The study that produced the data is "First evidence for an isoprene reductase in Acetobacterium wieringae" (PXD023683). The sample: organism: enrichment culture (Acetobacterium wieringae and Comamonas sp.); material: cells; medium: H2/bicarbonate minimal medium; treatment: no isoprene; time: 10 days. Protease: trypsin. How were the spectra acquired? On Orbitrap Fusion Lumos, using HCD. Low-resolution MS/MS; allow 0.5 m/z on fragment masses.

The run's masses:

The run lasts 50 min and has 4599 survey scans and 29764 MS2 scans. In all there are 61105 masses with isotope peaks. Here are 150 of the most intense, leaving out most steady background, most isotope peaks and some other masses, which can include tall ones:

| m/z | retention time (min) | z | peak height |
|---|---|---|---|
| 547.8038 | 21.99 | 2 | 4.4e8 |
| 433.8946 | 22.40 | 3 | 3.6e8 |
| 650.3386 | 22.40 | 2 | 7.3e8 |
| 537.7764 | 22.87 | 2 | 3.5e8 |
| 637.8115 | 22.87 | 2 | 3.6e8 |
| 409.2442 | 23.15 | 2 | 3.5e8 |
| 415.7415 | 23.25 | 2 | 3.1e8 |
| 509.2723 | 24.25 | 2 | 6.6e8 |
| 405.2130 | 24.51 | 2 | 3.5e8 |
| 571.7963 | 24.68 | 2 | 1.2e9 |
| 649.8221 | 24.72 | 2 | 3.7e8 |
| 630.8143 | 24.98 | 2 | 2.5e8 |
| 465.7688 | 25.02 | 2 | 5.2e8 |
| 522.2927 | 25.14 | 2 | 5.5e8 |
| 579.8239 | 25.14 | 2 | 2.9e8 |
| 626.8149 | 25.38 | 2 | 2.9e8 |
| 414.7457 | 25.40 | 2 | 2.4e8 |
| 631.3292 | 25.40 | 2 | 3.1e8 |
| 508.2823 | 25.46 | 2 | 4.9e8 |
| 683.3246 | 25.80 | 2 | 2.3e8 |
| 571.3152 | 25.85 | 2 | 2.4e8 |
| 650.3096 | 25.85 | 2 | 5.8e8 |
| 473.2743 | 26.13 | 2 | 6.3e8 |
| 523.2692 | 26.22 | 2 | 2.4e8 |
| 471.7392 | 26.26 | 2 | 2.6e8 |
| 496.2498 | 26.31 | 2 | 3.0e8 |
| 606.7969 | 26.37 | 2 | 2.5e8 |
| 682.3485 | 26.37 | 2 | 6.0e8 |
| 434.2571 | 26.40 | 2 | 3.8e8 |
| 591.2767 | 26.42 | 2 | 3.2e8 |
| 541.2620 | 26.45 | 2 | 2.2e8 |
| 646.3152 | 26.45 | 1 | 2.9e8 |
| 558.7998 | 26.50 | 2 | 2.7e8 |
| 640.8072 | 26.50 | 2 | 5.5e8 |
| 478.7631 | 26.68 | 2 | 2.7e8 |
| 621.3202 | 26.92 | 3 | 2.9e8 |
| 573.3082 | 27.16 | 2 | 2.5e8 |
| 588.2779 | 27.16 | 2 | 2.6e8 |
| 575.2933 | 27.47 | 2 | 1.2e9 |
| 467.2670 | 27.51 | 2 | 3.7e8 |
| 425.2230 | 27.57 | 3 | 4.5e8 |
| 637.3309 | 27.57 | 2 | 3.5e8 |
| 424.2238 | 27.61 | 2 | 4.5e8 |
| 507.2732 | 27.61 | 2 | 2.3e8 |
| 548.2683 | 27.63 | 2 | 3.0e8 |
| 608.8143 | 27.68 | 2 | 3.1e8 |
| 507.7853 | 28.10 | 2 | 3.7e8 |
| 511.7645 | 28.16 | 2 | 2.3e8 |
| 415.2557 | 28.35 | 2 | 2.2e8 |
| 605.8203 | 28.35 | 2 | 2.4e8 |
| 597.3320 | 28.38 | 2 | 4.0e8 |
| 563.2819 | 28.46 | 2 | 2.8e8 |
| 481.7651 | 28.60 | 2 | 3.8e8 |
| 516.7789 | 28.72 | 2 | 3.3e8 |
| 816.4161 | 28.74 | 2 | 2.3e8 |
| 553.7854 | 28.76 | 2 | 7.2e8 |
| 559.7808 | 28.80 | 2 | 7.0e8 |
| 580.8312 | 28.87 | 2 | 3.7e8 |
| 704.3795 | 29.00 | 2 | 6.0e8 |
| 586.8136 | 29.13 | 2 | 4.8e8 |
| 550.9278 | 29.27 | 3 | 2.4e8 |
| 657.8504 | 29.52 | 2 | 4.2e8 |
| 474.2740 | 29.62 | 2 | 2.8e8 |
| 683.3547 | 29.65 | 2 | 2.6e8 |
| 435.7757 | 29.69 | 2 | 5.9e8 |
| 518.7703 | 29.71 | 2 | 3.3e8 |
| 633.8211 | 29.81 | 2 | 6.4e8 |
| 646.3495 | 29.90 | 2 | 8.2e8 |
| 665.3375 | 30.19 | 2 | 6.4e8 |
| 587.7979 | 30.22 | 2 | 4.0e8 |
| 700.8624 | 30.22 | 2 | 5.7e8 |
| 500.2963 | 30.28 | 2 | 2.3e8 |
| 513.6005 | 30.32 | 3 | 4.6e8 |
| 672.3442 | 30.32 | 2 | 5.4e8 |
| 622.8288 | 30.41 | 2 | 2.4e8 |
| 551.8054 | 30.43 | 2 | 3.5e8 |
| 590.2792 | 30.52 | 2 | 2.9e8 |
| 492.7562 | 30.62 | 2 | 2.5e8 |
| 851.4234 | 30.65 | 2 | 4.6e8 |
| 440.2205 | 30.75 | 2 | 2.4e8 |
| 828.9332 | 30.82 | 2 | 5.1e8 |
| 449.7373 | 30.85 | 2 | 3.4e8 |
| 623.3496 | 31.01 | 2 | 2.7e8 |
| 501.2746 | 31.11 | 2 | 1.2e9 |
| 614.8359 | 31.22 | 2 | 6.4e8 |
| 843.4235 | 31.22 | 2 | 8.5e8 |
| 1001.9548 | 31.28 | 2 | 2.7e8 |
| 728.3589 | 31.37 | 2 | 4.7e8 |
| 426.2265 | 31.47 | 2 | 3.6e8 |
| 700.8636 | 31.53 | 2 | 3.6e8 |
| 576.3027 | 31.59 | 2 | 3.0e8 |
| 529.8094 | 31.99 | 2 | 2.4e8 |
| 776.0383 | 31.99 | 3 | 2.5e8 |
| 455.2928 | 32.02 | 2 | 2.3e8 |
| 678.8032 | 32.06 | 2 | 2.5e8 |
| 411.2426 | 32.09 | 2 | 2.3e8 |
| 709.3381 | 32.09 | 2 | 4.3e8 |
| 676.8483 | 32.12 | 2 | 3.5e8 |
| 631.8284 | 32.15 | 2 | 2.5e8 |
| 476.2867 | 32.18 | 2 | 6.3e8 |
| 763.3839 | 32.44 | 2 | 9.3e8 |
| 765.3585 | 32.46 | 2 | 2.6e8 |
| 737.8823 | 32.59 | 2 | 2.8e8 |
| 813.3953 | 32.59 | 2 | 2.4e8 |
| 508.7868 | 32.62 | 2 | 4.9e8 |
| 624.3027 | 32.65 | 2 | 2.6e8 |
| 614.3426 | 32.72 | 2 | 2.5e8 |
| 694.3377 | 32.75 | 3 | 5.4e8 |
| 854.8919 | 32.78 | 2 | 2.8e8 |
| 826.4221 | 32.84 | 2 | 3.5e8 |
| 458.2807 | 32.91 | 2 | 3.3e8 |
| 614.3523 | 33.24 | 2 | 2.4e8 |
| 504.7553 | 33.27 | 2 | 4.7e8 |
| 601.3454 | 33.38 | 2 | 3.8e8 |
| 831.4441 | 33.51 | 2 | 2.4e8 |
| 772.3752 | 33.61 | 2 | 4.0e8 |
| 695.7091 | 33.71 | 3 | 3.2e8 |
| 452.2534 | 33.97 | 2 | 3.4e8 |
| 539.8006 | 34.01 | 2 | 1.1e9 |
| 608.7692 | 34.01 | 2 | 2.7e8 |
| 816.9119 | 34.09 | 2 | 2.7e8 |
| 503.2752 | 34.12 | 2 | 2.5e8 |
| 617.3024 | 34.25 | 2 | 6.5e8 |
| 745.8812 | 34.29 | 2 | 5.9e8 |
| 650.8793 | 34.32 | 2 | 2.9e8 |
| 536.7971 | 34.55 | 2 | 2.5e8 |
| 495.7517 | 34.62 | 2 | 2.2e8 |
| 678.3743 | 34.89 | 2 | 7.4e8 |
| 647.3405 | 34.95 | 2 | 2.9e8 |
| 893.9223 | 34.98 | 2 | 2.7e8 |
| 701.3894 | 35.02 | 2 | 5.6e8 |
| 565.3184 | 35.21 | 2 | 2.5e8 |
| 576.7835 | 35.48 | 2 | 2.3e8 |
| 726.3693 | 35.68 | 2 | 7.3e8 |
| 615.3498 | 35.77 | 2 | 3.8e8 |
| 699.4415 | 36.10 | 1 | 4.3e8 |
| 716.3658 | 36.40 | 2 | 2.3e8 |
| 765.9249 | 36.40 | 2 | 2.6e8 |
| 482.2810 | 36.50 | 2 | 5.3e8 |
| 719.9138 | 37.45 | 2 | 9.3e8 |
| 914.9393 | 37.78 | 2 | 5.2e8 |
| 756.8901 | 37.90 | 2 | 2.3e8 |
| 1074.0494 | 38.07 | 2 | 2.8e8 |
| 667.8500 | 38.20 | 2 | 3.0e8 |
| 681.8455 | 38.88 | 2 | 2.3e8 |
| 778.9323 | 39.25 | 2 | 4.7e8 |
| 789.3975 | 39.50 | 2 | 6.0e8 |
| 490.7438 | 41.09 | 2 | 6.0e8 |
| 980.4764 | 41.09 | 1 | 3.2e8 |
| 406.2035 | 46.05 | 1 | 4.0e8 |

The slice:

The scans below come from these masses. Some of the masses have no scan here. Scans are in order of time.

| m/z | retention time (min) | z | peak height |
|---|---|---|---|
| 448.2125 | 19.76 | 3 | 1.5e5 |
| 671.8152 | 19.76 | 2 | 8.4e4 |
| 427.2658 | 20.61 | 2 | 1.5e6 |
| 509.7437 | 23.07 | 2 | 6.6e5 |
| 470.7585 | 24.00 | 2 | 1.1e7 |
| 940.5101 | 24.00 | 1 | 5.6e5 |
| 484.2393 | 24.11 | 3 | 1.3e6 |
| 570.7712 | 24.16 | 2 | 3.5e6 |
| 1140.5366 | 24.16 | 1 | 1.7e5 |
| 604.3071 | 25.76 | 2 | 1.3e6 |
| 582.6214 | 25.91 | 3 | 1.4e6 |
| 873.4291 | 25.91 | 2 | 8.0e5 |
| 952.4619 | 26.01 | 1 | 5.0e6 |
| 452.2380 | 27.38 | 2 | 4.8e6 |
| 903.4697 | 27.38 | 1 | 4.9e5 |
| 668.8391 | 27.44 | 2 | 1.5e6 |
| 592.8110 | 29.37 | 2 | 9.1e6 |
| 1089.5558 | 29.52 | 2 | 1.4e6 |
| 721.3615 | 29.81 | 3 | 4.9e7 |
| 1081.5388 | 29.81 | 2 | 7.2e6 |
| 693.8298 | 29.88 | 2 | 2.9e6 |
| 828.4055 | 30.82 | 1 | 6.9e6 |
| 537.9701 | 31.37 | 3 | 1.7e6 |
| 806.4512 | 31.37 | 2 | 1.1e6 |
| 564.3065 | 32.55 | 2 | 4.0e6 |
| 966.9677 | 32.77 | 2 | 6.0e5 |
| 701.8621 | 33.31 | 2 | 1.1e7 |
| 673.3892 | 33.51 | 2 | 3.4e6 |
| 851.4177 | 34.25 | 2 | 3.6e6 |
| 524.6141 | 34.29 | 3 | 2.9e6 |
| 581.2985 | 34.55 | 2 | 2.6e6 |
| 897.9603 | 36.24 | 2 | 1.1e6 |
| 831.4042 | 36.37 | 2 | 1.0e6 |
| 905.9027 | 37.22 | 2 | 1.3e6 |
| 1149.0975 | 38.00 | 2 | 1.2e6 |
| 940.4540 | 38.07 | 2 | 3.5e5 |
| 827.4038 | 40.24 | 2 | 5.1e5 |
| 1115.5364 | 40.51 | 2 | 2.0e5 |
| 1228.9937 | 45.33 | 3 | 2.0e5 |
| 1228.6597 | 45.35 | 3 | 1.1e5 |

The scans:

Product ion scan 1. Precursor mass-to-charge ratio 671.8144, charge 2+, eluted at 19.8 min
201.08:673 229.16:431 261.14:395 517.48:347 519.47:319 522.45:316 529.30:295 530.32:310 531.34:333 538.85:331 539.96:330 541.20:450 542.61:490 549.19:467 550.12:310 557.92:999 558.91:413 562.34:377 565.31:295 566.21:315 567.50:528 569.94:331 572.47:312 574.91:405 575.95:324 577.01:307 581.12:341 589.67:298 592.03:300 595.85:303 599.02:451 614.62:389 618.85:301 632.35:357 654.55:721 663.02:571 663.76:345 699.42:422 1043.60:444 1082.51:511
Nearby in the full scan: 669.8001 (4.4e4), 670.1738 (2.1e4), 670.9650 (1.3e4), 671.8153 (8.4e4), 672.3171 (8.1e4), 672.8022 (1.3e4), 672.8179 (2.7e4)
Fragment ions: 261.14 is y2 +NK; 562.34 is y5 +DAD; 699.42 is y6 +H; 1043.60 is y9 +SEK; 522.45 is y9 2+; 557.92 is y10 2+ +A; 614.62 is y11 2+ +L; 229.16 is b2 +DL; 1082.51 is b10; 589.67 is b11-H2O 2+; 201.08 is a2; 663.02 is precursor-H2O 2+
Ranked matches:
* DLASEKHDADNK | 99%

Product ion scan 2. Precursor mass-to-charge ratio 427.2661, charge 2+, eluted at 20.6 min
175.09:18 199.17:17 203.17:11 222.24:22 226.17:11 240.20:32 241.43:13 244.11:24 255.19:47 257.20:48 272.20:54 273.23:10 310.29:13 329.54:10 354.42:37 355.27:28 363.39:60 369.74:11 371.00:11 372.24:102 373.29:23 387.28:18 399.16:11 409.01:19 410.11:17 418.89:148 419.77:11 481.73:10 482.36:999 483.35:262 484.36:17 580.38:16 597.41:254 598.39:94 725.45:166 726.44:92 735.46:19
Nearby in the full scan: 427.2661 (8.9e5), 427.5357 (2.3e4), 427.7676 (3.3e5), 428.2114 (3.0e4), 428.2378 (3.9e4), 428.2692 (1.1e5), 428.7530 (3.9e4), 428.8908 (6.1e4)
Fragment ions: 272.20 is y2 +PR; 482.36 is y4 +PI; 597.41 is y5 +D; 725.45 is y6 +K; 363.39 is y6 2+; 257.20 is b2 +KK; 372.24 is b3 +D; 255.19 is y2-NH3; 240.20 is b2-NH3; 373.29 is b3 isotope; 483.35 is y4 isotope; 598.39 is y5 isotope; 726.44 is y6 isotope
Ranked matches:
* KKDPIPR | 95%

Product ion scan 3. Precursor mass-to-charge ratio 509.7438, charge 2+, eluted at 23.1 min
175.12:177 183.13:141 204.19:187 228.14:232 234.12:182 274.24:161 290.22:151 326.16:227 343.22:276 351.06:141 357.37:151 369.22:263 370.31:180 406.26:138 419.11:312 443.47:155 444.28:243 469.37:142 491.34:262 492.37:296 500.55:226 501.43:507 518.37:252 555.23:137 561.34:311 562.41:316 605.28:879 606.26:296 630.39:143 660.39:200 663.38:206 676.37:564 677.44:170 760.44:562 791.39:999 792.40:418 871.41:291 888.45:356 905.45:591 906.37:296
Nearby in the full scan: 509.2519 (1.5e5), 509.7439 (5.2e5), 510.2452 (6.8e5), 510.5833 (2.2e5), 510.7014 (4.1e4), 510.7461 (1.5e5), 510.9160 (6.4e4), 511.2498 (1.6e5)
Fragment ions: 175.12 is y1 +R; 290.22 is y2 +D; 419.11 is y3 +E; 518.37 is y4 +V; 605.28 is y5 +S; 676.37 is y6 +A; 791.39 is y7 +D; 905.45 is y8 +N; 228.14 is b2 +LN; 343.22 is b3 +D; 888.45 is y8-NH3; 326.16 is b3-NH3; 606.26 is y5 isotope; 677.44 is y6 isotope; 792.40 is y7 isotope; 906.37 is y8 isotope
Ranked matches:
* LNDASVEDR | 99%

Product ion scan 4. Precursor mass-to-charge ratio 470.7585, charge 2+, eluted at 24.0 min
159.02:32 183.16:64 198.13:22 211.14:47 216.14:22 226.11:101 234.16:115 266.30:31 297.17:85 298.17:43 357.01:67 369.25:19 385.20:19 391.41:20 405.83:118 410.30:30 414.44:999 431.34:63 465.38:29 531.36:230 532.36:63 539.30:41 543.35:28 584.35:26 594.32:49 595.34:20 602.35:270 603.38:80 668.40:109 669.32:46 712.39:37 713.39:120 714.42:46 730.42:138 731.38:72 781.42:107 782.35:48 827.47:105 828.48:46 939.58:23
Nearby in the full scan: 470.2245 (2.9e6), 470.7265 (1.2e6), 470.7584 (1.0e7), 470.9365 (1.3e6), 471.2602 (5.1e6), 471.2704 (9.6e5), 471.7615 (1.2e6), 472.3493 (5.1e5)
Fragment ions: 234.16 is y2 +SK; 531.36 is y5 +PAE; 266.30 is y5 2+; 602.35 is y6 +A; 730.42 is y7 +Q; 827.47 is y8 +P; 414.44 is y8 2+; 211.14 is b2 +LP; 410.30 is b4 +QA; 216.14 is y2-H2O; 584.35 is y6-H2O; 712.39 is y7-H2O; 713.39 is y7-NH3; 183.16 is a2; 532.36 is y5 isotope; 603.38 is y6 isotope; 714.42 is y7-NH3 isotope; 731.38 is y7 isotope; 828.48 is y8 isotope
Ranked matches:
* LPQAPAESK | 99%

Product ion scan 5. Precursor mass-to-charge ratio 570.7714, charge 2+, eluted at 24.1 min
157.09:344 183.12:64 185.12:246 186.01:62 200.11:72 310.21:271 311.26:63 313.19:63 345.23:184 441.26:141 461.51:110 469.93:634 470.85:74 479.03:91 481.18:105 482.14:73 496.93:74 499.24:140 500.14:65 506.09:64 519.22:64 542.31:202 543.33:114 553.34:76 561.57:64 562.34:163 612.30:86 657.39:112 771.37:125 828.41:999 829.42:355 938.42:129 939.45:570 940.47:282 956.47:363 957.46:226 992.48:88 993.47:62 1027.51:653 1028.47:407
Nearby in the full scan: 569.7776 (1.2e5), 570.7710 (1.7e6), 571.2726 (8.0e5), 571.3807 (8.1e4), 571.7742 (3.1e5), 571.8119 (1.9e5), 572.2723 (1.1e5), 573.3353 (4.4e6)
Fragment ions: 310.21 is y2 +YK; 441.26 is y3 +M; 542.31 is y4 +T; 657.39 is y5 +D; 771.37 is y6 +N; 828.41 is y7 +G; 956.47 is y8 +Q; 479.03 is y8 2+; 1027.51 is y9 +A; 185.12 is b2 +IA; 313.19 is b3 +Q; 938.42 is y8-H2O; 939.45 is y8-NH3; 469.93 is y8-H2O 2+; 157.09 is a2; 829.42 is y7 isotope; 940.47 is y8-NH3 isotope; 957.46 is y8 isotope; 1028.47 is y9 isotope
Ranked matches:
* IAQGNDTMYK | 99%

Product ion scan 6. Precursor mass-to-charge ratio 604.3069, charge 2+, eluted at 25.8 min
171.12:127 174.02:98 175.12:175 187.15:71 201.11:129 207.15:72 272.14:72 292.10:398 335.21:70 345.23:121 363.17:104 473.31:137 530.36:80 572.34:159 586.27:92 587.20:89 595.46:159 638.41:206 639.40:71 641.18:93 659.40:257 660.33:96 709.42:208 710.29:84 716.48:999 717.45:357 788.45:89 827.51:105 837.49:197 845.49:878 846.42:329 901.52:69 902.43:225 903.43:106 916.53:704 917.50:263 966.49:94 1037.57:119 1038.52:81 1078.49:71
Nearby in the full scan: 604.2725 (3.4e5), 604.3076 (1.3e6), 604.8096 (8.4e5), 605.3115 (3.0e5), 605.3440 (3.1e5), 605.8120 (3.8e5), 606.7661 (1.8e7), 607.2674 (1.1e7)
Fragment ions: 175.12 is y1 +R; 345.23 is y3 +AV; 473.31 is y4 +Q; 572.34 is y5 +V; 659.40 is y6 +S; 716.48 is y7 +G; 845.49 is y8 +E; 916.53 is y9 +A; 292.10 is b3 +AGY; 363.17 is b4 +A; 827.51 is y8-H2O; 335.21 is a4; 595.46 is precursor-H2O 2+; 660.33 is y6 isotope; 717.45 is y7 isotope; 846.42 is y8 isotope; 917.50 is y9 isotope
Ranked matches:
* AGYAEGSVQAVR | 99%

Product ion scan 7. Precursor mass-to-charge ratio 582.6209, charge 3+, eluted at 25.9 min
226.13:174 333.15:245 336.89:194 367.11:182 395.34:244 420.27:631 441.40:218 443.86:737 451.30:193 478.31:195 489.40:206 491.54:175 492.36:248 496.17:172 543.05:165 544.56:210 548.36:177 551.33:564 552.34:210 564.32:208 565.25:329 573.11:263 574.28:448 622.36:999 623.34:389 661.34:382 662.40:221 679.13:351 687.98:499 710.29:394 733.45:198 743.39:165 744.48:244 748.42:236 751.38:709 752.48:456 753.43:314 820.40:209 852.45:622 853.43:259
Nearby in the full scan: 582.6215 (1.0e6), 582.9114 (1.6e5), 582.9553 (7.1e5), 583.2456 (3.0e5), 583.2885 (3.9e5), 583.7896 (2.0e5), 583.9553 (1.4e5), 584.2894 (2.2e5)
Fragment ions: 333.15 is y3 +GTR; 420.27 is y4 +S; 551.33 is y5 +M; 622.36 is y6 +A; 751.38 is y7 +E; 852.45 is y8 +T; 687.98 is y13 2+; 733.45 is y7-H2O; 226.13 is b2-H2O; 451.30 is b4-H2O; 548.36 is b5-H2O; 748.42 is b7-H2O; 489.40 is b9-H2O 2+; 552.34 is y5 isotope; 623.34 is y6 isotope; 853.43 is y8 isotope
Ranked matches:
* ENKPPLSQTEAMSGTR | 99%

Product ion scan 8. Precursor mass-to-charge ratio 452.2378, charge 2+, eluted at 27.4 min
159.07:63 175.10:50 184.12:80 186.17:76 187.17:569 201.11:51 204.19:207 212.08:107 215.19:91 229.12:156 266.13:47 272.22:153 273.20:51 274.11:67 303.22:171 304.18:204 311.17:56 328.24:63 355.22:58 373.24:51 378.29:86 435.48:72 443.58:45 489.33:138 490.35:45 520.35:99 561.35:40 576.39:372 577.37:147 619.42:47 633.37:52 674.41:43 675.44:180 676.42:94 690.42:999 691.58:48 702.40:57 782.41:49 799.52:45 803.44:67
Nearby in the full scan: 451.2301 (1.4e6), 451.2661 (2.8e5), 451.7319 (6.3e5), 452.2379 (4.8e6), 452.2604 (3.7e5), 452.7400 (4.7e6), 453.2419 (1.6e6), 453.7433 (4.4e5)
Fragment ions: 204.19 is y2 +GK; 303.22 is y3 +V; 489.33 is y4 +W; 576.39 is y5 +S; 675.44 is y6 +V; 229.12 is b2 +NN; 328.24 is b3 +V; 186.17 is y2-H2O; 187.17 is y2-NH3; 212.08 is b2-NH3; 311.17 is b3-NH3; 201.11 is a2; 159.07 is immonium W; 490.35 is y4 isotope; 577.37 is y5 isotope; 676.42 is y6 isotope
Ranked matches:
* NNVSWVGK | 99%

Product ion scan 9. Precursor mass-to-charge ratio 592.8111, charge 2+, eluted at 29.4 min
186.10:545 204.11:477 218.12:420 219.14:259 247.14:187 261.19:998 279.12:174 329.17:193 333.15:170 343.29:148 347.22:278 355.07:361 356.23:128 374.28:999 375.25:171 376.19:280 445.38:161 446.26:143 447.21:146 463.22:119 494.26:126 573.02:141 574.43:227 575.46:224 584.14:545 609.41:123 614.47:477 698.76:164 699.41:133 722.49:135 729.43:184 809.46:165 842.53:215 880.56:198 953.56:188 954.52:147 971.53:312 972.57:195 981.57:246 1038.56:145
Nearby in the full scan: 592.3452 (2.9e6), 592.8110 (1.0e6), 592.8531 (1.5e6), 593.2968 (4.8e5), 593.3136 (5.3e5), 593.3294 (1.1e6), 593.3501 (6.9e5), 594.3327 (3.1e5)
Fragment ions: none made
Ranked matches: unknown

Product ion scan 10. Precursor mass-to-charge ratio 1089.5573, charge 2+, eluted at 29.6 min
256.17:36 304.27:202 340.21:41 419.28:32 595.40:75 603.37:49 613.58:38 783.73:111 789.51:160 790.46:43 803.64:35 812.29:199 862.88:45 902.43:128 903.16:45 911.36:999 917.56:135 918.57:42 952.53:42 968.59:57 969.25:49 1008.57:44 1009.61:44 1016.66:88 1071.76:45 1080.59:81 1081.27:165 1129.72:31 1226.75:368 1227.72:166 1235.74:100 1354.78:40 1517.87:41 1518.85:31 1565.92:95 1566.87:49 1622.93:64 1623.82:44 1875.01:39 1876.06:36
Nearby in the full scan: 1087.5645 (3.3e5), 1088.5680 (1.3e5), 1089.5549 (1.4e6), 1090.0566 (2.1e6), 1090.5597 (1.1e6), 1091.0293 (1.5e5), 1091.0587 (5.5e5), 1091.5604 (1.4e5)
Fragment ions: 304.27 is y2 +ER; 419.28 is y3 +D; 603.37 is y5 +AI; 789.51 is y7 +GE; 917.56 is y8 +K; 1016.66 is y9 +V; 1129.72 is y10 +I; 1226.75 is y11 +P; 1354.78 is y12 +Q; 1565.92 is y14 +PN; 783.73 is y14 2+; 1622.93 is y15 +G; 812.29 is y15 2+; 911.36 is y17 2+ +PT; 968.59 is y18 2+ +D; 952.53 is b9; 1875.01 is b18; 340.21 is b3-H2O; 595.40 is b6-H2O; 1080.59 is precursor-H2O 2+; 790.46 is y7 isotope; 918.57 is y8 isotope; 1227.72 is y11 isotope; 1566.87 is y14 isotope; 1623.82 is y15 isotope; 1876.06 is b18 isotope
Ranked matches:
* ELDPTGPNQPIVKGEAIDER | 99%

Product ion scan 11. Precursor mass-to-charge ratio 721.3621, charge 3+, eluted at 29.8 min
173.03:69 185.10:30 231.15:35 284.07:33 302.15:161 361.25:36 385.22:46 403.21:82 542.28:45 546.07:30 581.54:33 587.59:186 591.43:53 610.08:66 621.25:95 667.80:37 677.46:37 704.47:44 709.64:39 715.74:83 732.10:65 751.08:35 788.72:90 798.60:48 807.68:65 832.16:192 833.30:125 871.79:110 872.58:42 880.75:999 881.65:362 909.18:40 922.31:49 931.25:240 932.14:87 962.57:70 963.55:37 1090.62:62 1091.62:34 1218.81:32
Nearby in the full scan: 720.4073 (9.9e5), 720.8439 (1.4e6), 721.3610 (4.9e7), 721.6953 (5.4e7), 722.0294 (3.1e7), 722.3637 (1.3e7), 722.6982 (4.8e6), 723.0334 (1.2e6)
Fragment ions: 361.25 is y3 +TLK; 591.43 is y5 +TE; 704.47 is y6 +I; 962.57 is y8 +EE; 1090.62 is y9 +K; 546.07 is y9 2+; 1218.81 is y10 +K; 610.08 is y10 2+; 732.10 is y12 2+ +ED; 788.72 is y13 2+ +L; 832.16 is y14 2+ +S; 880.75 is y15 2+ +P; 587.59 is y15 3+; 931.25 is y16 2+ +T; 621.25 is y16 3+; 173.03 is b2 +DG; 302.15 is b3 +E; 403.21 is b4 +T; 871.79 is y15-H2O 2+; 284.07 is b3-H2O; 385.22 is b4-H2O; 715.74 is precursor-H2O 3+; 963.55 is y8 isotope; 1091.62 is y9 isotope
Ranked matches:
* DGETPSLEDKKEEITETLK | 99%

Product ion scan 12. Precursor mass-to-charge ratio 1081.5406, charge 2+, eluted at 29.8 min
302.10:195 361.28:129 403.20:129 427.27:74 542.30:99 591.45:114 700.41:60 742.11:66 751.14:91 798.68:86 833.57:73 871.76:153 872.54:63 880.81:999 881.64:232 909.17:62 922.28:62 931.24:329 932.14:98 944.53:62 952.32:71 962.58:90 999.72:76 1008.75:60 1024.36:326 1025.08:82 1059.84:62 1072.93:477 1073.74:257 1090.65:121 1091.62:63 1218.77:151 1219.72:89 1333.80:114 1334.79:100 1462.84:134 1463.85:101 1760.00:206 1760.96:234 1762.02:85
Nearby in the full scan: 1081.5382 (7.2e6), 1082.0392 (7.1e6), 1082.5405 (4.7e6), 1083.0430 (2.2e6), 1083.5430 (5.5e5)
Same neutral mass as scan 11, at another charge and at about the same time. Recurring here: scan 11's b4, y3, y5, y8, y9, y10, y15 2+ and y16 2+.
Fragment ions: 361.28 is y3 +TLK; 591.45 is y5 +TE; 833.57 is y7 +EI; 962.58 is y8 +E; 1090.65 is y9 +K; 1218.77 is y10 +K; 1333.80 is y11 +D; 1462.84 is y12 +E; 1760.00 is y15 +PSL; 880.81 is y15 2+; 931.24 is y16 2+ +T; 1024.36 is y18 2+ +GE; 302.10 is b3 +DGE; 403.20 is b4 +T; 700.41 is b7 +PSL; 1008.75 is b18 2+; 871.76 is y15-H2O 2+; 922.28 is y16-H2O 2+; 999.72 is b18-H2O 2+; 1072.93 is precursor-H2O 2+; 1091.62 is y9 isotope; 1219.72 is y10 isotope; 1334.79 is y11 isotope; 1463.85 is y12 isotope; 1760.96 is y15 isotope
Ranked matches:
* DGETPSLEDKKEEITETLK | 99%

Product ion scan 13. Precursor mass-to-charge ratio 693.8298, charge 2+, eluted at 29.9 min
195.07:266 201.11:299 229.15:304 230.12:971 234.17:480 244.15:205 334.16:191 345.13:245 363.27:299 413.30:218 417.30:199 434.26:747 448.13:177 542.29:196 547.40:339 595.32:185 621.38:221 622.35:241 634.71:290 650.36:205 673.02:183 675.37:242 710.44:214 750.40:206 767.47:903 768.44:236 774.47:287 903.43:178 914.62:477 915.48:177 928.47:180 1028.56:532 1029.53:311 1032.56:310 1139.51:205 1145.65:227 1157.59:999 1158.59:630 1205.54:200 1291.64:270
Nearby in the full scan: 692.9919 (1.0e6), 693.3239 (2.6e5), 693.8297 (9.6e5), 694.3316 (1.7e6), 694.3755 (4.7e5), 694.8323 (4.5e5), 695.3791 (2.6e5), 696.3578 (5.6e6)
Fragment ions: 234.17 is y2 +SK; 363.27 is y3 +E; 434.26 is y4 +A; 547.40 is y5 +I; 710.44 is y6 +Y; 767.47 is y7 +G; 914.62 is y8 +F; 1028.56 is y9 +N; 1157.59 is y10 +E; 230.12 is b2 +TQ; 417.30 is y4-NH3; 750.40 is y7-NH3; 1139.51 is y10-H2O; 768.44 is y7 isotope; 915.48 is y8 isotope; 1029.53 is y9 isotope; 1158.59 is y10 isotope
Ranked matches:
* TQENFGYIAESK | 99%

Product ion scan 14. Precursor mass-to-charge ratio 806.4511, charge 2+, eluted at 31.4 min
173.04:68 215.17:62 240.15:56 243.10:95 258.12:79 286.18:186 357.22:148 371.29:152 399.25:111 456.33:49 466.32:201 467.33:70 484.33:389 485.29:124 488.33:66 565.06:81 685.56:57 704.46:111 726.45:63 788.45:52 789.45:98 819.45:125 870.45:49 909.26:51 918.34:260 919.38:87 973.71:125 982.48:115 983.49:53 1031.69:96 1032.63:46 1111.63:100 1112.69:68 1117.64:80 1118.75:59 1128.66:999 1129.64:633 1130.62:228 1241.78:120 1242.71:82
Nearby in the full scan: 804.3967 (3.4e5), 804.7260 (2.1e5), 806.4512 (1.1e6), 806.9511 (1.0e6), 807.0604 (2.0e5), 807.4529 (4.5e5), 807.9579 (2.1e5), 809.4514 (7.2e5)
Fragment ions: 488.33 is y4; 704.46 is y6 +SE; 819.45 is y7 +D; 1031.69 is y9 +IV; 1128.66 is y10 +P; 565.06 is y10 2+; 1241.78 is y11 +L; 685.56 is y12 2+ +K; 243.10 is b2 +IE; 371.29 is b3 +K; 484.33 is b4 +L; 357.22 is y3-NH3; 1111.63 is y10-NH3; 466.32 is b4-H2O; 215.17 is a2; 456.33 is a4; 485.29 is b4 isotope; 1032.63 is y9 isotope; 1112.69 is y10-NH3 isotope; 1129.64 is y10 isotope; 1242.71 is y11 isotope
Ranked matches:
* IEKLPIVDSENNLK | 99%

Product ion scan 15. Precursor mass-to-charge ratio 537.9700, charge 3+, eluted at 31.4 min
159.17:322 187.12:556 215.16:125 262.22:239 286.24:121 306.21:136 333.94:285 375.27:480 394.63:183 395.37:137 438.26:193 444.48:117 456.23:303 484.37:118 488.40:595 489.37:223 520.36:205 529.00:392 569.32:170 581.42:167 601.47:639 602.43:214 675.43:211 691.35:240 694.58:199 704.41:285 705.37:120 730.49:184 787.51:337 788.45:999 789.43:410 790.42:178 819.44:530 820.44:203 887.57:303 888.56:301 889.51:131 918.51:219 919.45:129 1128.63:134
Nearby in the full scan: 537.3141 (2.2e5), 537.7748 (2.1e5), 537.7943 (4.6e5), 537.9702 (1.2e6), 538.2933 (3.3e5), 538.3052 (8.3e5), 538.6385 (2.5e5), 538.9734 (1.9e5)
Same neutral mass as scan 14, in a different charge state and at about the same time. The peaks in common include that scan's b4, y4, y6, y7 and y10.
Fragment ions: 488.40 is y4; 704.41 is y6 +SE; 819.44 is y7 +D; 918.51 is y8 +V; 1128.63 is y10 +PI; 484.37 is b4; 581.42 is b5 +P; 694.58 is b6 +I; 215.16 is a2; 489.37 is y4 isotope; 705.37 is y6 isotope; 820.44 is y7 isotope; 919.45 is y8 isotope
Ranked matches:
* IEKLPIVDSENNLK | 90%

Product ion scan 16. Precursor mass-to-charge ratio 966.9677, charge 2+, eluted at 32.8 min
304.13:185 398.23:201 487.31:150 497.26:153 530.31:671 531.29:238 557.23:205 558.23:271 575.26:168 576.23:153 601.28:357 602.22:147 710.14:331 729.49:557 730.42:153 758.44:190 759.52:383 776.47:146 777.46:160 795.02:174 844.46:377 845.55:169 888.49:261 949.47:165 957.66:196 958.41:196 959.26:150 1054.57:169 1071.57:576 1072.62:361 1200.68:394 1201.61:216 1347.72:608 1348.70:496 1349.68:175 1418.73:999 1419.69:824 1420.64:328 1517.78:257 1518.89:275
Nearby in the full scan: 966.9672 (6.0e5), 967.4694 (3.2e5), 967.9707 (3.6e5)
Fragment ions: 304.13 is y2 +ER; 530.31 is y4 +PE; 601.28 is y5 +A; 729.49 is y6 +K; 844.46 is y7 +D; 957.66 is y8 +I; 1071.57 is y9 +N; 1200.68 is y10 +E; 1347.72 is y11 +F; 1418.73 is y12 +A; 710.14 is y12 2+; 1517.78 is y13 +V; 759.52 is y13 2+; 795.02 is y14 2+ +A; 1054.57 is y9-NH3; 398.23 is b5-H2O; 497.26 is b6-H2O; 487.31 is a6; 558.23 is a7; 531.29 is y4 isotope; 602.22 is y5 isotope; 730.42 is y6 isotope; 845.55 is y7 isotope; 1072.62 is y9 isotope; 1201.61 is y10 isotope; 1348.70 is y11 isotope; 1419.69 is y12 isotope; 1518.89 is y13 isotope
Ranked matches:
* GTGEAVAFENIDKAPEER | 99%

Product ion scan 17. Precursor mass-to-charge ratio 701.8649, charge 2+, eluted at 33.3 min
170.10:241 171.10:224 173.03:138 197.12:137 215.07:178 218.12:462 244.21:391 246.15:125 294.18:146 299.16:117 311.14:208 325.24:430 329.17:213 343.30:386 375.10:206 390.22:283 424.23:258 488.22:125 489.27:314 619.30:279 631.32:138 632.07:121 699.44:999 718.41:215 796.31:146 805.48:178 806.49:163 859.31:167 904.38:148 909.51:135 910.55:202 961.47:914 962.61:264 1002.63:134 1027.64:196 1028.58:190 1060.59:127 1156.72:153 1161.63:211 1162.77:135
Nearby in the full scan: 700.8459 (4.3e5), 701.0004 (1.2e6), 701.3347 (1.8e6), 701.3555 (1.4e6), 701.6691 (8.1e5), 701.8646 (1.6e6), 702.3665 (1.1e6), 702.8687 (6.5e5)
Fragment ions: 244.21 is y2 +PK; 718.41 is y6; 805.48 is y7 +S; 904.38 is y8 +V; 961.47 is y9 +G; 1161.63 is y11 +TV; 424.23 is b5-H2O; 325.24 is b4-H2O or y3-H2O; 343.30 is y3 or b4; 1060.59 is y10 or b11; 962.61 is y9 isotope; 1162.77 is y11 isotope
Ranked matches:
* GAITVGVSDMEVPK | 99%

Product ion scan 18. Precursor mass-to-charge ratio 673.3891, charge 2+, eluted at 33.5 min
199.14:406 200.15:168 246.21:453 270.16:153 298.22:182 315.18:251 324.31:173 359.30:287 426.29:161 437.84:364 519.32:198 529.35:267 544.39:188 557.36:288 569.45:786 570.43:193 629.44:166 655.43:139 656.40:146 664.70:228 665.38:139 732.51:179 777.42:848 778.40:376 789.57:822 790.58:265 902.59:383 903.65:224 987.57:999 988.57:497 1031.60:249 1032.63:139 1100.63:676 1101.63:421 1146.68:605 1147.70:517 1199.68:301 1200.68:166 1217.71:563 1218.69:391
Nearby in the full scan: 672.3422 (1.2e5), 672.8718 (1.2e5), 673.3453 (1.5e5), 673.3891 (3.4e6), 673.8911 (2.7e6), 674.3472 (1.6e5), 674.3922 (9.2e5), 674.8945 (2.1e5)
Fragment ions: 246.21 is y2 +VK; 359.30 is y3 +L; 569.45 is y5 +PL; 732.51 is y6 +Y; 789.57 is y7 +G; 902.59 is y8 +I; 1031.60 is y9 +E; 1146.68 is y10 +D; 1217.71 is y11 +A; 200.15 is b2 +KA; 315.18 is b3 +D; 557.36 is b5 +EI; 777.42 is b7 +GY; 437.84 is b8 2+ +P; 987.57 is b9 +L; 1100.63 is b10 +L; 1199.68 is b11 +V; 298.22 is b3-NH3; 426.29 is b4-H2O; 529.35 is a5; 664.70 is precursor-H2O 2+; 570.43 is y5 isotope; 778.40 is b7 isotope; 790.58 is y7 isotope; 903.65 is y8 isotope; 988.57 is b9 isotope; 1032.63 is y9 isotope; 1101.63 is b10 isotope; 1147.70 is y10 isotope; 1218.69 is y11 isotope
Ranked matches:
* KADEIGYPLLVK | 99%

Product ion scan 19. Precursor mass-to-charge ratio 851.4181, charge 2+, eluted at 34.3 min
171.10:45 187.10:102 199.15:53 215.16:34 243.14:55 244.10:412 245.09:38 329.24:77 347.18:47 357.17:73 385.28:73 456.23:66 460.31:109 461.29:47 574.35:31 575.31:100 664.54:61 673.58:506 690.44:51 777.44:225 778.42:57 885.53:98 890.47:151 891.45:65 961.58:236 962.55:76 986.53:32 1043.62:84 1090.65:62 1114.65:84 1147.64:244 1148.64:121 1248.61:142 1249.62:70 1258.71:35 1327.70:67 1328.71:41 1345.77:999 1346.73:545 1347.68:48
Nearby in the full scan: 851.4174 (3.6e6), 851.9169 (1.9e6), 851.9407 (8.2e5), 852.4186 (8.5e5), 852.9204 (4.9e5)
Fragment ions: 347.18 is y3 +ATR; 460.31 is y4 +L; 575.31 is y5 +D; 690.44 is y6 +D; 777.44 is y7 +S; 890.47 is y8 +L; 961.58 is y9 +A; 1090.65 is y10 +E; 1147.64 is y11 +G; 574.35 is y11 2+; 1248.61 is y12 +T; 1345.77 is y13 +P; 673.58 is y13 2+; 187.10 is b2 +DA; 244.10 is b3 +G; 357.17 is b4 +L; 664.54 is y13-H2O 2+; 461.29 is y4 isotope; 778.42 is y7 isotope; 891.45 is y8 isotope; 962.55 is y9 isotope; 1148.64 is y11 isotope; 1249.62 is y12 isotope; 1346.73 is y13 isotope
Ranked matches:
* DAGLPTGEALSDDLATR | 99%

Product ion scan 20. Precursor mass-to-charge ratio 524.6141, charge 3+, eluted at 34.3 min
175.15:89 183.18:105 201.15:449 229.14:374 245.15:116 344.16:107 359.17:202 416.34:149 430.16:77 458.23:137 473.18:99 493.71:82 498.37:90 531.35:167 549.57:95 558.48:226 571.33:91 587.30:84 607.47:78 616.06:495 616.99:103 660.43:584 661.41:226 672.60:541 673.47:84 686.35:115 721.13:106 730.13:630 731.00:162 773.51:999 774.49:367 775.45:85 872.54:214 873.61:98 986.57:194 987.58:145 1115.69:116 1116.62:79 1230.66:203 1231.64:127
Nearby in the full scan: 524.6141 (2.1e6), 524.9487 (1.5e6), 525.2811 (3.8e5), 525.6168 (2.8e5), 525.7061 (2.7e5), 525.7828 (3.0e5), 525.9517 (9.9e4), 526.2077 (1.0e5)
Fragment ions: 175.15 is y1 +R; 416.34 is y3 +IK; 531.35 is y4 +D; 660.43 is y5 +E; 773.51 is y6 +I; 872.54 is y7 +V; 986.57 is y8 +N; 493.71 is y8 2+; 1115.69 is y9 +E; 558.48 is y9 2+; 1230.66 is y10 +D; 616.06 is y10 2+; 672.60 is y11 2+ +I; 730.13 is y12 2+ +D; 229.14 is b2 +ID; 549.57 is y9-H2O 2+; 721.13 is y12-H2O 2+; 201.15 is a2; 661.41 is y5 isotope; 774.49 is y6 isotope; 873.61 is y7 isotope; 987.58 is y8 isotope; 1116.62 is y9 isotope; 1231.64 is y10 isotope
Ranked matches:
* IDIDENVIEDIKR | 99%

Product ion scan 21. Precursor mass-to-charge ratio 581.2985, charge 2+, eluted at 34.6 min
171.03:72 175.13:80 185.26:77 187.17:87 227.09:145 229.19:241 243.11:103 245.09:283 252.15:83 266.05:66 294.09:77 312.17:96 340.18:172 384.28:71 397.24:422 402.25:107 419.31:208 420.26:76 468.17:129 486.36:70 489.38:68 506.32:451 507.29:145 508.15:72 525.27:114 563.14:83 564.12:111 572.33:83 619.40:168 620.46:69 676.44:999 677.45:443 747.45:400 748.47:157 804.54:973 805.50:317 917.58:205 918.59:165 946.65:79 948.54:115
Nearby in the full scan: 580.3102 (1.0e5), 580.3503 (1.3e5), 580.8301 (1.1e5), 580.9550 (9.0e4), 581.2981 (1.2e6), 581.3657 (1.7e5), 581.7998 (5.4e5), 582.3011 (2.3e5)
Fragment ions: 175.13 is y1 +R; 419.31 is y3 +PF; 506.32 is y4 +S; 619.40 is y5 +L; 676.44 is y6 +G; 747.45 is y7 +A; 804.54 is y8 +G; 917.58 is y9 +L; 245.09 is b2 +ED; 486.36 is b5 +LGA; 402.25 is y3-NH3; 489.38 is y4-NH3; 227.09 is b2-H2O; 340.18 is b3-H2O; 397.24 is b4-H2O; 468.17 is b5-H2O; 525.27 is b6-H2O; 572.33 is precursor-H2O 2+; 420.26 is y3 isotope; 507.29 is y4 isotope; 620.46 is y5 isotope; 677.45 is y6 isotope; 748.47 is y7 isotope; 805.50 is y8 isotope
Ranked matches:
* EDLGAGLSPFR | 99%

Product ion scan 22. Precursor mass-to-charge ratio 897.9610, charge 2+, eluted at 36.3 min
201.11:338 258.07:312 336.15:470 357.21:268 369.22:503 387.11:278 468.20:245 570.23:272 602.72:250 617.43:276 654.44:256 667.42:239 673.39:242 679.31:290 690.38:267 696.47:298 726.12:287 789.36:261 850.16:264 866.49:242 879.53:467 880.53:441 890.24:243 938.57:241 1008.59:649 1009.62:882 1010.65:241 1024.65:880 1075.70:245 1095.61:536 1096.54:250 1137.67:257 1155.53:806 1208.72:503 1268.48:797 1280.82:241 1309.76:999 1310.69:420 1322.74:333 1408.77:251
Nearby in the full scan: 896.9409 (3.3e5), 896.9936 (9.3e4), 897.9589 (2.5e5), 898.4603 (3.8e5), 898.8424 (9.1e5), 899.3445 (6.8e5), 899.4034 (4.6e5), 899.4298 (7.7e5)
Fragment ions: 696.47 is y6; 866.49 is y8 +GL; 1024.65 is y10 +SA; 1137.67 is y11 +I; 1309.76 is y13 +GD; 1408.77 is y14 +V; 258.07 is b3 +EGA; 387.11 is b4 +E; 679.31 is y6-NH3; 369.22 is b4-H2O; 468.20 is b5-H2O; 1310.69 is y13 isotope
Ranked matches:
* EGAEVGDISAGLSYSVIK | 90%

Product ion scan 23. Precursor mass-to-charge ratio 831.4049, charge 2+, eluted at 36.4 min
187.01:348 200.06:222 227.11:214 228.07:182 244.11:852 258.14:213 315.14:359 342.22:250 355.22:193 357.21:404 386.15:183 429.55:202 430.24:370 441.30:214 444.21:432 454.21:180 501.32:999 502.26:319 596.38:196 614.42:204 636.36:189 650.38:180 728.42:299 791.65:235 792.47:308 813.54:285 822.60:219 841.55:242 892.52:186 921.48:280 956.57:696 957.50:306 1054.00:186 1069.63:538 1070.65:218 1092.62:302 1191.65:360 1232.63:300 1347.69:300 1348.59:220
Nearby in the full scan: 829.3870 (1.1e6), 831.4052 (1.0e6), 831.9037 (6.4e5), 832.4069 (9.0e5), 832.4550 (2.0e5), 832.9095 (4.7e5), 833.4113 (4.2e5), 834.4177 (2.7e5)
Fragment ions: 444.21 is y4; 501.32 is y5 +G; 614.42 is y6 +I; 728.42 is y7 +N; 841.55 is y8 +L; 956.57 is y9 +D; 1069.63 is y10 +L; 1232.63 is y11 +Y; 1347.69 is y12 +D; 187.01 is b2 +DA; 244.11 is b3 +G; 315.14 is b4 +A; 430.24 is b5 +D; 258.14 is y2-H2O; 596.38 is y6-H2O; 227.11 is b3-NH3; 822.60 is precursor-H2O 2+; 502.26 is y5 isotope; 957.50 is y9 isotope; 1070.65 is y10 isotope; 1348.59 is y12 isotope
Ranked matches:
* DAGADYLDLNIGPAEK | 99%

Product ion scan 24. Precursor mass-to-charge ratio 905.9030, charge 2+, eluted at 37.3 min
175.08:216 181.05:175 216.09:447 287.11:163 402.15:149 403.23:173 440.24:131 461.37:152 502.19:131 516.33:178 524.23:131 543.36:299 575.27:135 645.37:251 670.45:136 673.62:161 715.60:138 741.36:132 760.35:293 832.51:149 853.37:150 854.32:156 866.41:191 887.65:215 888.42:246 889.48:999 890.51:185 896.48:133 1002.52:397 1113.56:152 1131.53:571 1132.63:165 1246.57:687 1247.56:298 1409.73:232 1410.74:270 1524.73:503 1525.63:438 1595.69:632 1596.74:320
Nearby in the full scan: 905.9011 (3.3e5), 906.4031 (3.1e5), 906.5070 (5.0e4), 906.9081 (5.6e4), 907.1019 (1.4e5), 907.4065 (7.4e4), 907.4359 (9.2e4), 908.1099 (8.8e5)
Fragment ions: 175.08 is y1 +R; 403.23 is y3 +LD; 516.33 is y4 +L; 645.37 is y5 +E; 760.35 is y6 +D; 889.48 is y7 +E; 1002.52 is y8 +L; 1131.53 is y9 +E; 1246.57 is y10 +D; 1409.73 is y11 +Y; 1524.73 is y12 +D; 1595.69 is y13 +A; 216.09 is b2 +SQ; 287.11 is b3 +A; 402.15 is b4 +D; 1113.56 is y9-H2O; 853.37 is y14-H2O 2+; 890.51 is y7 isotope; 1132.63 is y9 isotope; 1247.56 is y10 isotope; 1525.63 is y12 isotope; 1596.74 is y13 isotope
Ranked matches:
* SQADYDELEDELLDR | 99%

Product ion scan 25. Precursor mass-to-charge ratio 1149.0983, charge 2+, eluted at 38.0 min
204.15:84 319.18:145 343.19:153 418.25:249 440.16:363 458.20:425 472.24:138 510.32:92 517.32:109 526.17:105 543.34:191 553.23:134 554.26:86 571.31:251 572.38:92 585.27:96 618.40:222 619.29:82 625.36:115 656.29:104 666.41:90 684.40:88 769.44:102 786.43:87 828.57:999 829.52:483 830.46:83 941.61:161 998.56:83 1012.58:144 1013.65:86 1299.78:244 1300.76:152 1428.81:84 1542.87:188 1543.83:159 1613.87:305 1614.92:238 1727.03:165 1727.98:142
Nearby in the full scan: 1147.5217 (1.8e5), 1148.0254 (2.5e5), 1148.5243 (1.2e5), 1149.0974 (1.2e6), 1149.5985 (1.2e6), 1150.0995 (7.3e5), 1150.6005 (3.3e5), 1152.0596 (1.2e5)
Fragment ions: 204.15 is y2 +GK; 319.18 is y3 +D; 418.25 is y4 +V; 517.32 is y5 +V; 618.40 is y6 +T; 828.57 is y8 +PI; 941.61 is y9 +L; 1012.58 is y10 +A; 1299.78 is y13 +GTE; 1428.81 is y14 +E; 1542.87 is y15 +N; 1613.87 is y16 +A; 1727.03 is y17 +I; 343.19 is b3 +EVN; 458.20 is b4 +D; 571.31 is b5 +I; 684.40 is b6 +I; 998.56 is b9 +ANE; 440.16 is b4-H2O; 553.23 is b5-H2O; 666.41 is b6-H2O; 543.34 is a5; 572.38 is b5 isotope; 619.29 is y6 isotope; 829.52 is y8 isotope; 1013.65 is y10 isotope; 1300.76 is y13 isotope; 1543.83 is y15 isotope; 1614.92 is y16 isotope; 1727.98 is y17 isotope
Ranked matches:
* EVNDIIANEGTEALPITVVDGK | 99%

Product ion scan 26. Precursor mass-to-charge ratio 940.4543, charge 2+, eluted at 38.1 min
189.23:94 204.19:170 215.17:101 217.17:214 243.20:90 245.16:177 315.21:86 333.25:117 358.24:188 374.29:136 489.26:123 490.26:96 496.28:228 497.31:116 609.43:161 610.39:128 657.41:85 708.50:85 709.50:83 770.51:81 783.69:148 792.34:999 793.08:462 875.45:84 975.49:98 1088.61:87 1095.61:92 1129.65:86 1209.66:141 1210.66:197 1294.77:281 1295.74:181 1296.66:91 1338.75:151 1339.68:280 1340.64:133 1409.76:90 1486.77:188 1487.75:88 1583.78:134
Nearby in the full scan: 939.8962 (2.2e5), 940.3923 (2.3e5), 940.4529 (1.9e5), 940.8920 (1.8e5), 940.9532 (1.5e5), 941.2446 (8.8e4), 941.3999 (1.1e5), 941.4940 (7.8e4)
Fragment ions: 657.41 is y5; 770.51 is y6 +L; 1294.77 is y11; 1409.76 is y12 +D; 243.20 is b2 +LE; 358.24 is b3 +D; 215.17 is a2; 1295.74 is y11 isotope
Ranked matches:
* LEDLDPAQLDLSYMEK | 85%

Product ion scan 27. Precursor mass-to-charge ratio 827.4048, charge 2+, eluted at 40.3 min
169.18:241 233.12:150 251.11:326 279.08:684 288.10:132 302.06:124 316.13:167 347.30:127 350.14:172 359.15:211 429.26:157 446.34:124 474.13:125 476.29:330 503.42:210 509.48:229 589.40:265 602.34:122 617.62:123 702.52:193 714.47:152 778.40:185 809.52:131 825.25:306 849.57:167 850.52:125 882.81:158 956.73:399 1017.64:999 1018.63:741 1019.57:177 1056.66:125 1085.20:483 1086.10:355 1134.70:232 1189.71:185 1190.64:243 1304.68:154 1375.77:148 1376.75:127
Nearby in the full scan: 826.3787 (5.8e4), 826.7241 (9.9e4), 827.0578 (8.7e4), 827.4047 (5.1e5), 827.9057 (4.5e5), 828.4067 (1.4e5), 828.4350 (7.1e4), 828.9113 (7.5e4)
Fragment ions: 347.30 is y3 +SLK; 476.29 is y4 +E; 589.40 is y5 +I; 702.52 is y6 +L; 849.57 is y7 +F; 1017.64 is y9 +PA; 509.48 is y9 2+; 1189.71 is y11 +GD; 1304.68 is y12 +D; 1375.77 is y13 +A; 279.08 is b2 +YD; 350.14 is b3 +A; 251.11 is a2; 1018.63 is y9 isotope; 1376.75 is y13 isotope
Ranked matches:
* YDADGDPAFLIESLK | 99%

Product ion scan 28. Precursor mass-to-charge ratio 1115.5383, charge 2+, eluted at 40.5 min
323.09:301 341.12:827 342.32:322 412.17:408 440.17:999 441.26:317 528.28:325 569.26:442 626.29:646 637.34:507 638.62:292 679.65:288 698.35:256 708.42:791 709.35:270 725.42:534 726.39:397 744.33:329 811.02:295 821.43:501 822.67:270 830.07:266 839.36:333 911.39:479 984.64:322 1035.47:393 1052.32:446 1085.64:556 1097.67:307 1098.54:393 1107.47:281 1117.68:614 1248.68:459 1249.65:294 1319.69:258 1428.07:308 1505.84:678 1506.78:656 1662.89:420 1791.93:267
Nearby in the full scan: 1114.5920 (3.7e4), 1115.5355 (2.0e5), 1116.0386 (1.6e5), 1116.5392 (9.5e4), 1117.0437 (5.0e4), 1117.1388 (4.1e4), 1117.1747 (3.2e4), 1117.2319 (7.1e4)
Fragment ions: 637.34 is y5; 708.42 is y6 +A; 821.43 is y7 +I; 984.64 is y8 +Y; 1085.64 is y9 +T; 1248.68 is y10 +Y; 1319.69 is y11 +A; 1505.84 is y13 +DA; 341.12 is b3 +(-17.03)-QTQ; 440.17 is b4 +V; 569.26 is b5 +E; 626.29 is b6 +G; 725.42 is b7 +V; 911.39 is b9 +DA; 323.09 is b3-H2O; 1107.47 is precursor-NH3 2+; 441.26 is b4 isotope; 709.35 is y6 isotope; 1249.65 is y10 isotope; 1506.78 is y13 isotope
Ranked matches:
* (-17.03)-QTQVEGVDAAYTYIAFQSQK | 99%

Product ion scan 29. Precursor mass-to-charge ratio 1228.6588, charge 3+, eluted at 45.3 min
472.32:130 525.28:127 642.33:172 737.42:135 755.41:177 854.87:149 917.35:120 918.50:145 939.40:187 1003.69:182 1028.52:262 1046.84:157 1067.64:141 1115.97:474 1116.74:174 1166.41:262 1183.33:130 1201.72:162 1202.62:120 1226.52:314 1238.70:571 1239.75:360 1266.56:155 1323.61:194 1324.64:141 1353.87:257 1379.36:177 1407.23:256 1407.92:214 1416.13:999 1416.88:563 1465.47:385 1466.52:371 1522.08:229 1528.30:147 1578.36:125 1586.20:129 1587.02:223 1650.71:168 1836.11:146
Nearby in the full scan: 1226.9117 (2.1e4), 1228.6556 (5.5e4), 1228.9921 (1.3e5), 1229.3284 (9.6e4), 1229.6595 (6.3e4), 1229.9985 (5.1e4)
Fragment ions: 1028.52 is y9; 1238.70 is y11 +PI; 1836.11 is y16; 918.50 is y16 2+; 1115.97 is y20 2+; 1201.72 is y22 2+ +AT; 1266.56 is y23 2+ +E; 1323.61 is y24 2+ +N; 1416.13 is y26 2+ +GQ; 1465.47 is y27 2+ +V; 1522.08 is y28 2+ +L; 1586.20 is y30 2+ +GA; 1650.71 is y31 2+ +E; 642.33 is b7; 755.41 is b8 +L; 737.42 is b8-H2O; 1166.41 is y21 2+ or b23 2+; 1353.87 is y12 or b14; 1407.23 is y26-NH3 2+ or y26-H2O 2+; 1239.75 is y11 isotope
Ranked matches:
* ALVTEGALVGQNEATPLAIIQQLDPIHADLTQSTR | 45%
* ALVTEGALVGQNEATPLALIQQLDPIHADLTQSTR | 45%

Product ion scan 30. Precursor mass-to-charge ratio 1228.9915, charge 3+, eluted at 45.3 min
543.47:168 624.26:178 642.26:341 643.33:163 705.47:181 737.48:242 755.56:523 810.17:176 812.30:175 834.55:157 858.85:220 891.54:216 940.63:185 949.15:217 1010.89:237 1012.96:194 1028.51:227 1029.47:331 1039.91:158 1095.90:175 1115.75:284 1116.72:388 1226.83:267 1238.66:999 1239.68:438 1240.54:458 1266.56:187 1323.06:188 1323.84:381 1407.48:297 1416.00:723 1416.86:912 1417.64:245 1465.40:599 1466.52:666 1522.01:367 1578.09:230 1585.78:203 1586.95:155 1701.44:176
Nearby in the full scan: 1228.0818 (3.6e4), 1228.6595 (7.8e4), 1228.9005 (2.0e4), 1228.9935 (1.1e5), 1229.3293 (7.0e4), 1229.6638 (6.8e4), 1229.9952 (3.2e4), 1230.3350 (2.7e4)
Fragment ions: 705.47 is y6; 891.54 is y8 +AD; 1028.51 is y9 +H; 1238.66 is y11 +PI; 1466.52 is y13 +LD; 1010.89 is y18 2+; 1115.75 is y20 2+ +PL; 1266.56 is y23 2+ +EAT; 1323.06 is y24 2+ +N; 1416.00 is y26 2+ +GQ; 1465.40 is y27 2+ +V; 1522.01 is y28 2+ +L; 1585.78 is y30 2+ +GA; 642.26 is b7; 755.56 is b8 +L; 624.26 is b7-H2O; 737.48 is b8-H2O; 643.33 is b7 isotope; 1239.68 is y11 isotope
Ranked matches:
* ALVTEGALVGQNEATPLAIIQQLDPIHADLTQSTR at M+1 | 45%
* ALVTEGALVGQNEATPLALIQQLDPIHADLTQSTR at M+1 | 45%

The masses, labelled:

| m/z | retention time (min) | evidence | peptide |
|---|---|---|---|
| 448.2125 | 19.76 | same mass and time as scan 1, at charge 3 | DLASEKHDADNK |
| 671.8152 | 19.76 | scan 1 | DLASEKHDADNK |
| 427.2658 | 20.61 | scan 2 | KKDPIPR |
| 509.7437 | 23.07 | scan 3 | LNDASVEDR |
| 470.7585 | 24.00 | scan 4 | LPQAPAESK |
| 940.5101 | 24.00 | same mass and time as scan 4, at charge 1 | LPQAPAESK |
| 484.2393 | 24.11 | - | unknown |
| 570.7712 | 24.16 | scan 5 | IAQGNDTMYK |
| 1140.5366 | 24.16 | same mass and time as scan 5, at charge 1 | IAQGNDTMYK |
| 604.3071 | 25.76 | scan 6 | AGYAEGSVQAVR |
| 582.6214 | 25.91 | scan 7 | ENKPPLSQTEAMSGTR |
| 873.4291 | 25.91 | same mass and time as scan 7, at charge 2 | ENKPPLSQTEAMSGTR |
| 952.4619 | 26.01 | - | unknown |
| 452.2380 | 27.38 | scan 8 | NNVSWVGK |
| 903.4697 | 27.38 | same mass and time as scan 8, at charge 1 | NNVSWVGK |
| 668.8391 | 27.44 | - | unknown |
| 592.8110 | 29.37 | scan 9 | unknown |
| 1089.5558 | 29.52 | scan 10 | ELDPTGPNQPIVKGEAIDER |
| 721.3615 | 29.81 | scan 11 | DGETPSLEDKKEEITETLK |
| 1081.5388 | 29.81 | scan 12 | DGETPSLEDKKEEITETLK |
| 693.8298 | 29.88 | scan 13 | TQENFGYIAESK |
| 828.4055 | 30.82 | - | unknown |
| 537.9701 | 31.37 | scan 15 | IEKLPIVDSENNLK |
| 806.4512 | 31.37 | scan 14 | IEKLPIVDSENNLK |
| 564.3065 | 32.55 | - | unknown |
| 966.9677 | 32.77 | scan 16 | GTGEAVAFENIDKAPEER |
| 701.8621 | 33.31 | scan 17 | GAITVGVSDMEVPK |
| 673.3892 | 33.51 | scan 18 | KADEIGYPLLVK |
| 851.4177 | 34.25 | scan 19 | DAGLPTGEALSDDLATR |
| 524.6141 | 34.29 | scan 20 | IDIDENVIEDIKR |
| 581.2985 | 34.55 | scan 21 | EDLGAGLSPFR |
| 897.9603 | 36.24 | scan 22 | EGAEVGDISAGLSYSVIK |
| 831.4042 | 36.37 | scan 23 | DAGADYLDLNIGPAEK |
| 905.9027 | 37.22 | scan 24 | SQADYDELEDELLDR |
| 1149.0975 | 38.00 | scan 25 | EVNDIIANEGTEALPITVVDGK |
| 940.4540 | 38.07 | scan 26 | LEDLDPAQLDLSYMEK |
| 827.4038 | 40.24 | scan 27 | YDADGDPAFLIESLK |
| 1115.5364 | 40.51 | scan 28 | (-17.03)-QTQVEGVDAAYTYIAFQSQK |
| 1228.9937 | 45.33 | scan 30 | ALVTEGALVGQNEATPLAIIQQLDPIHADLTQSTR at M+1 (I or L uncertain) |
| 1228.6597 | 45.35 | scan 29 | ALVTEGALVGQNEATPLAIIQQLDPIHADLTQSTR (I or L uncertain) |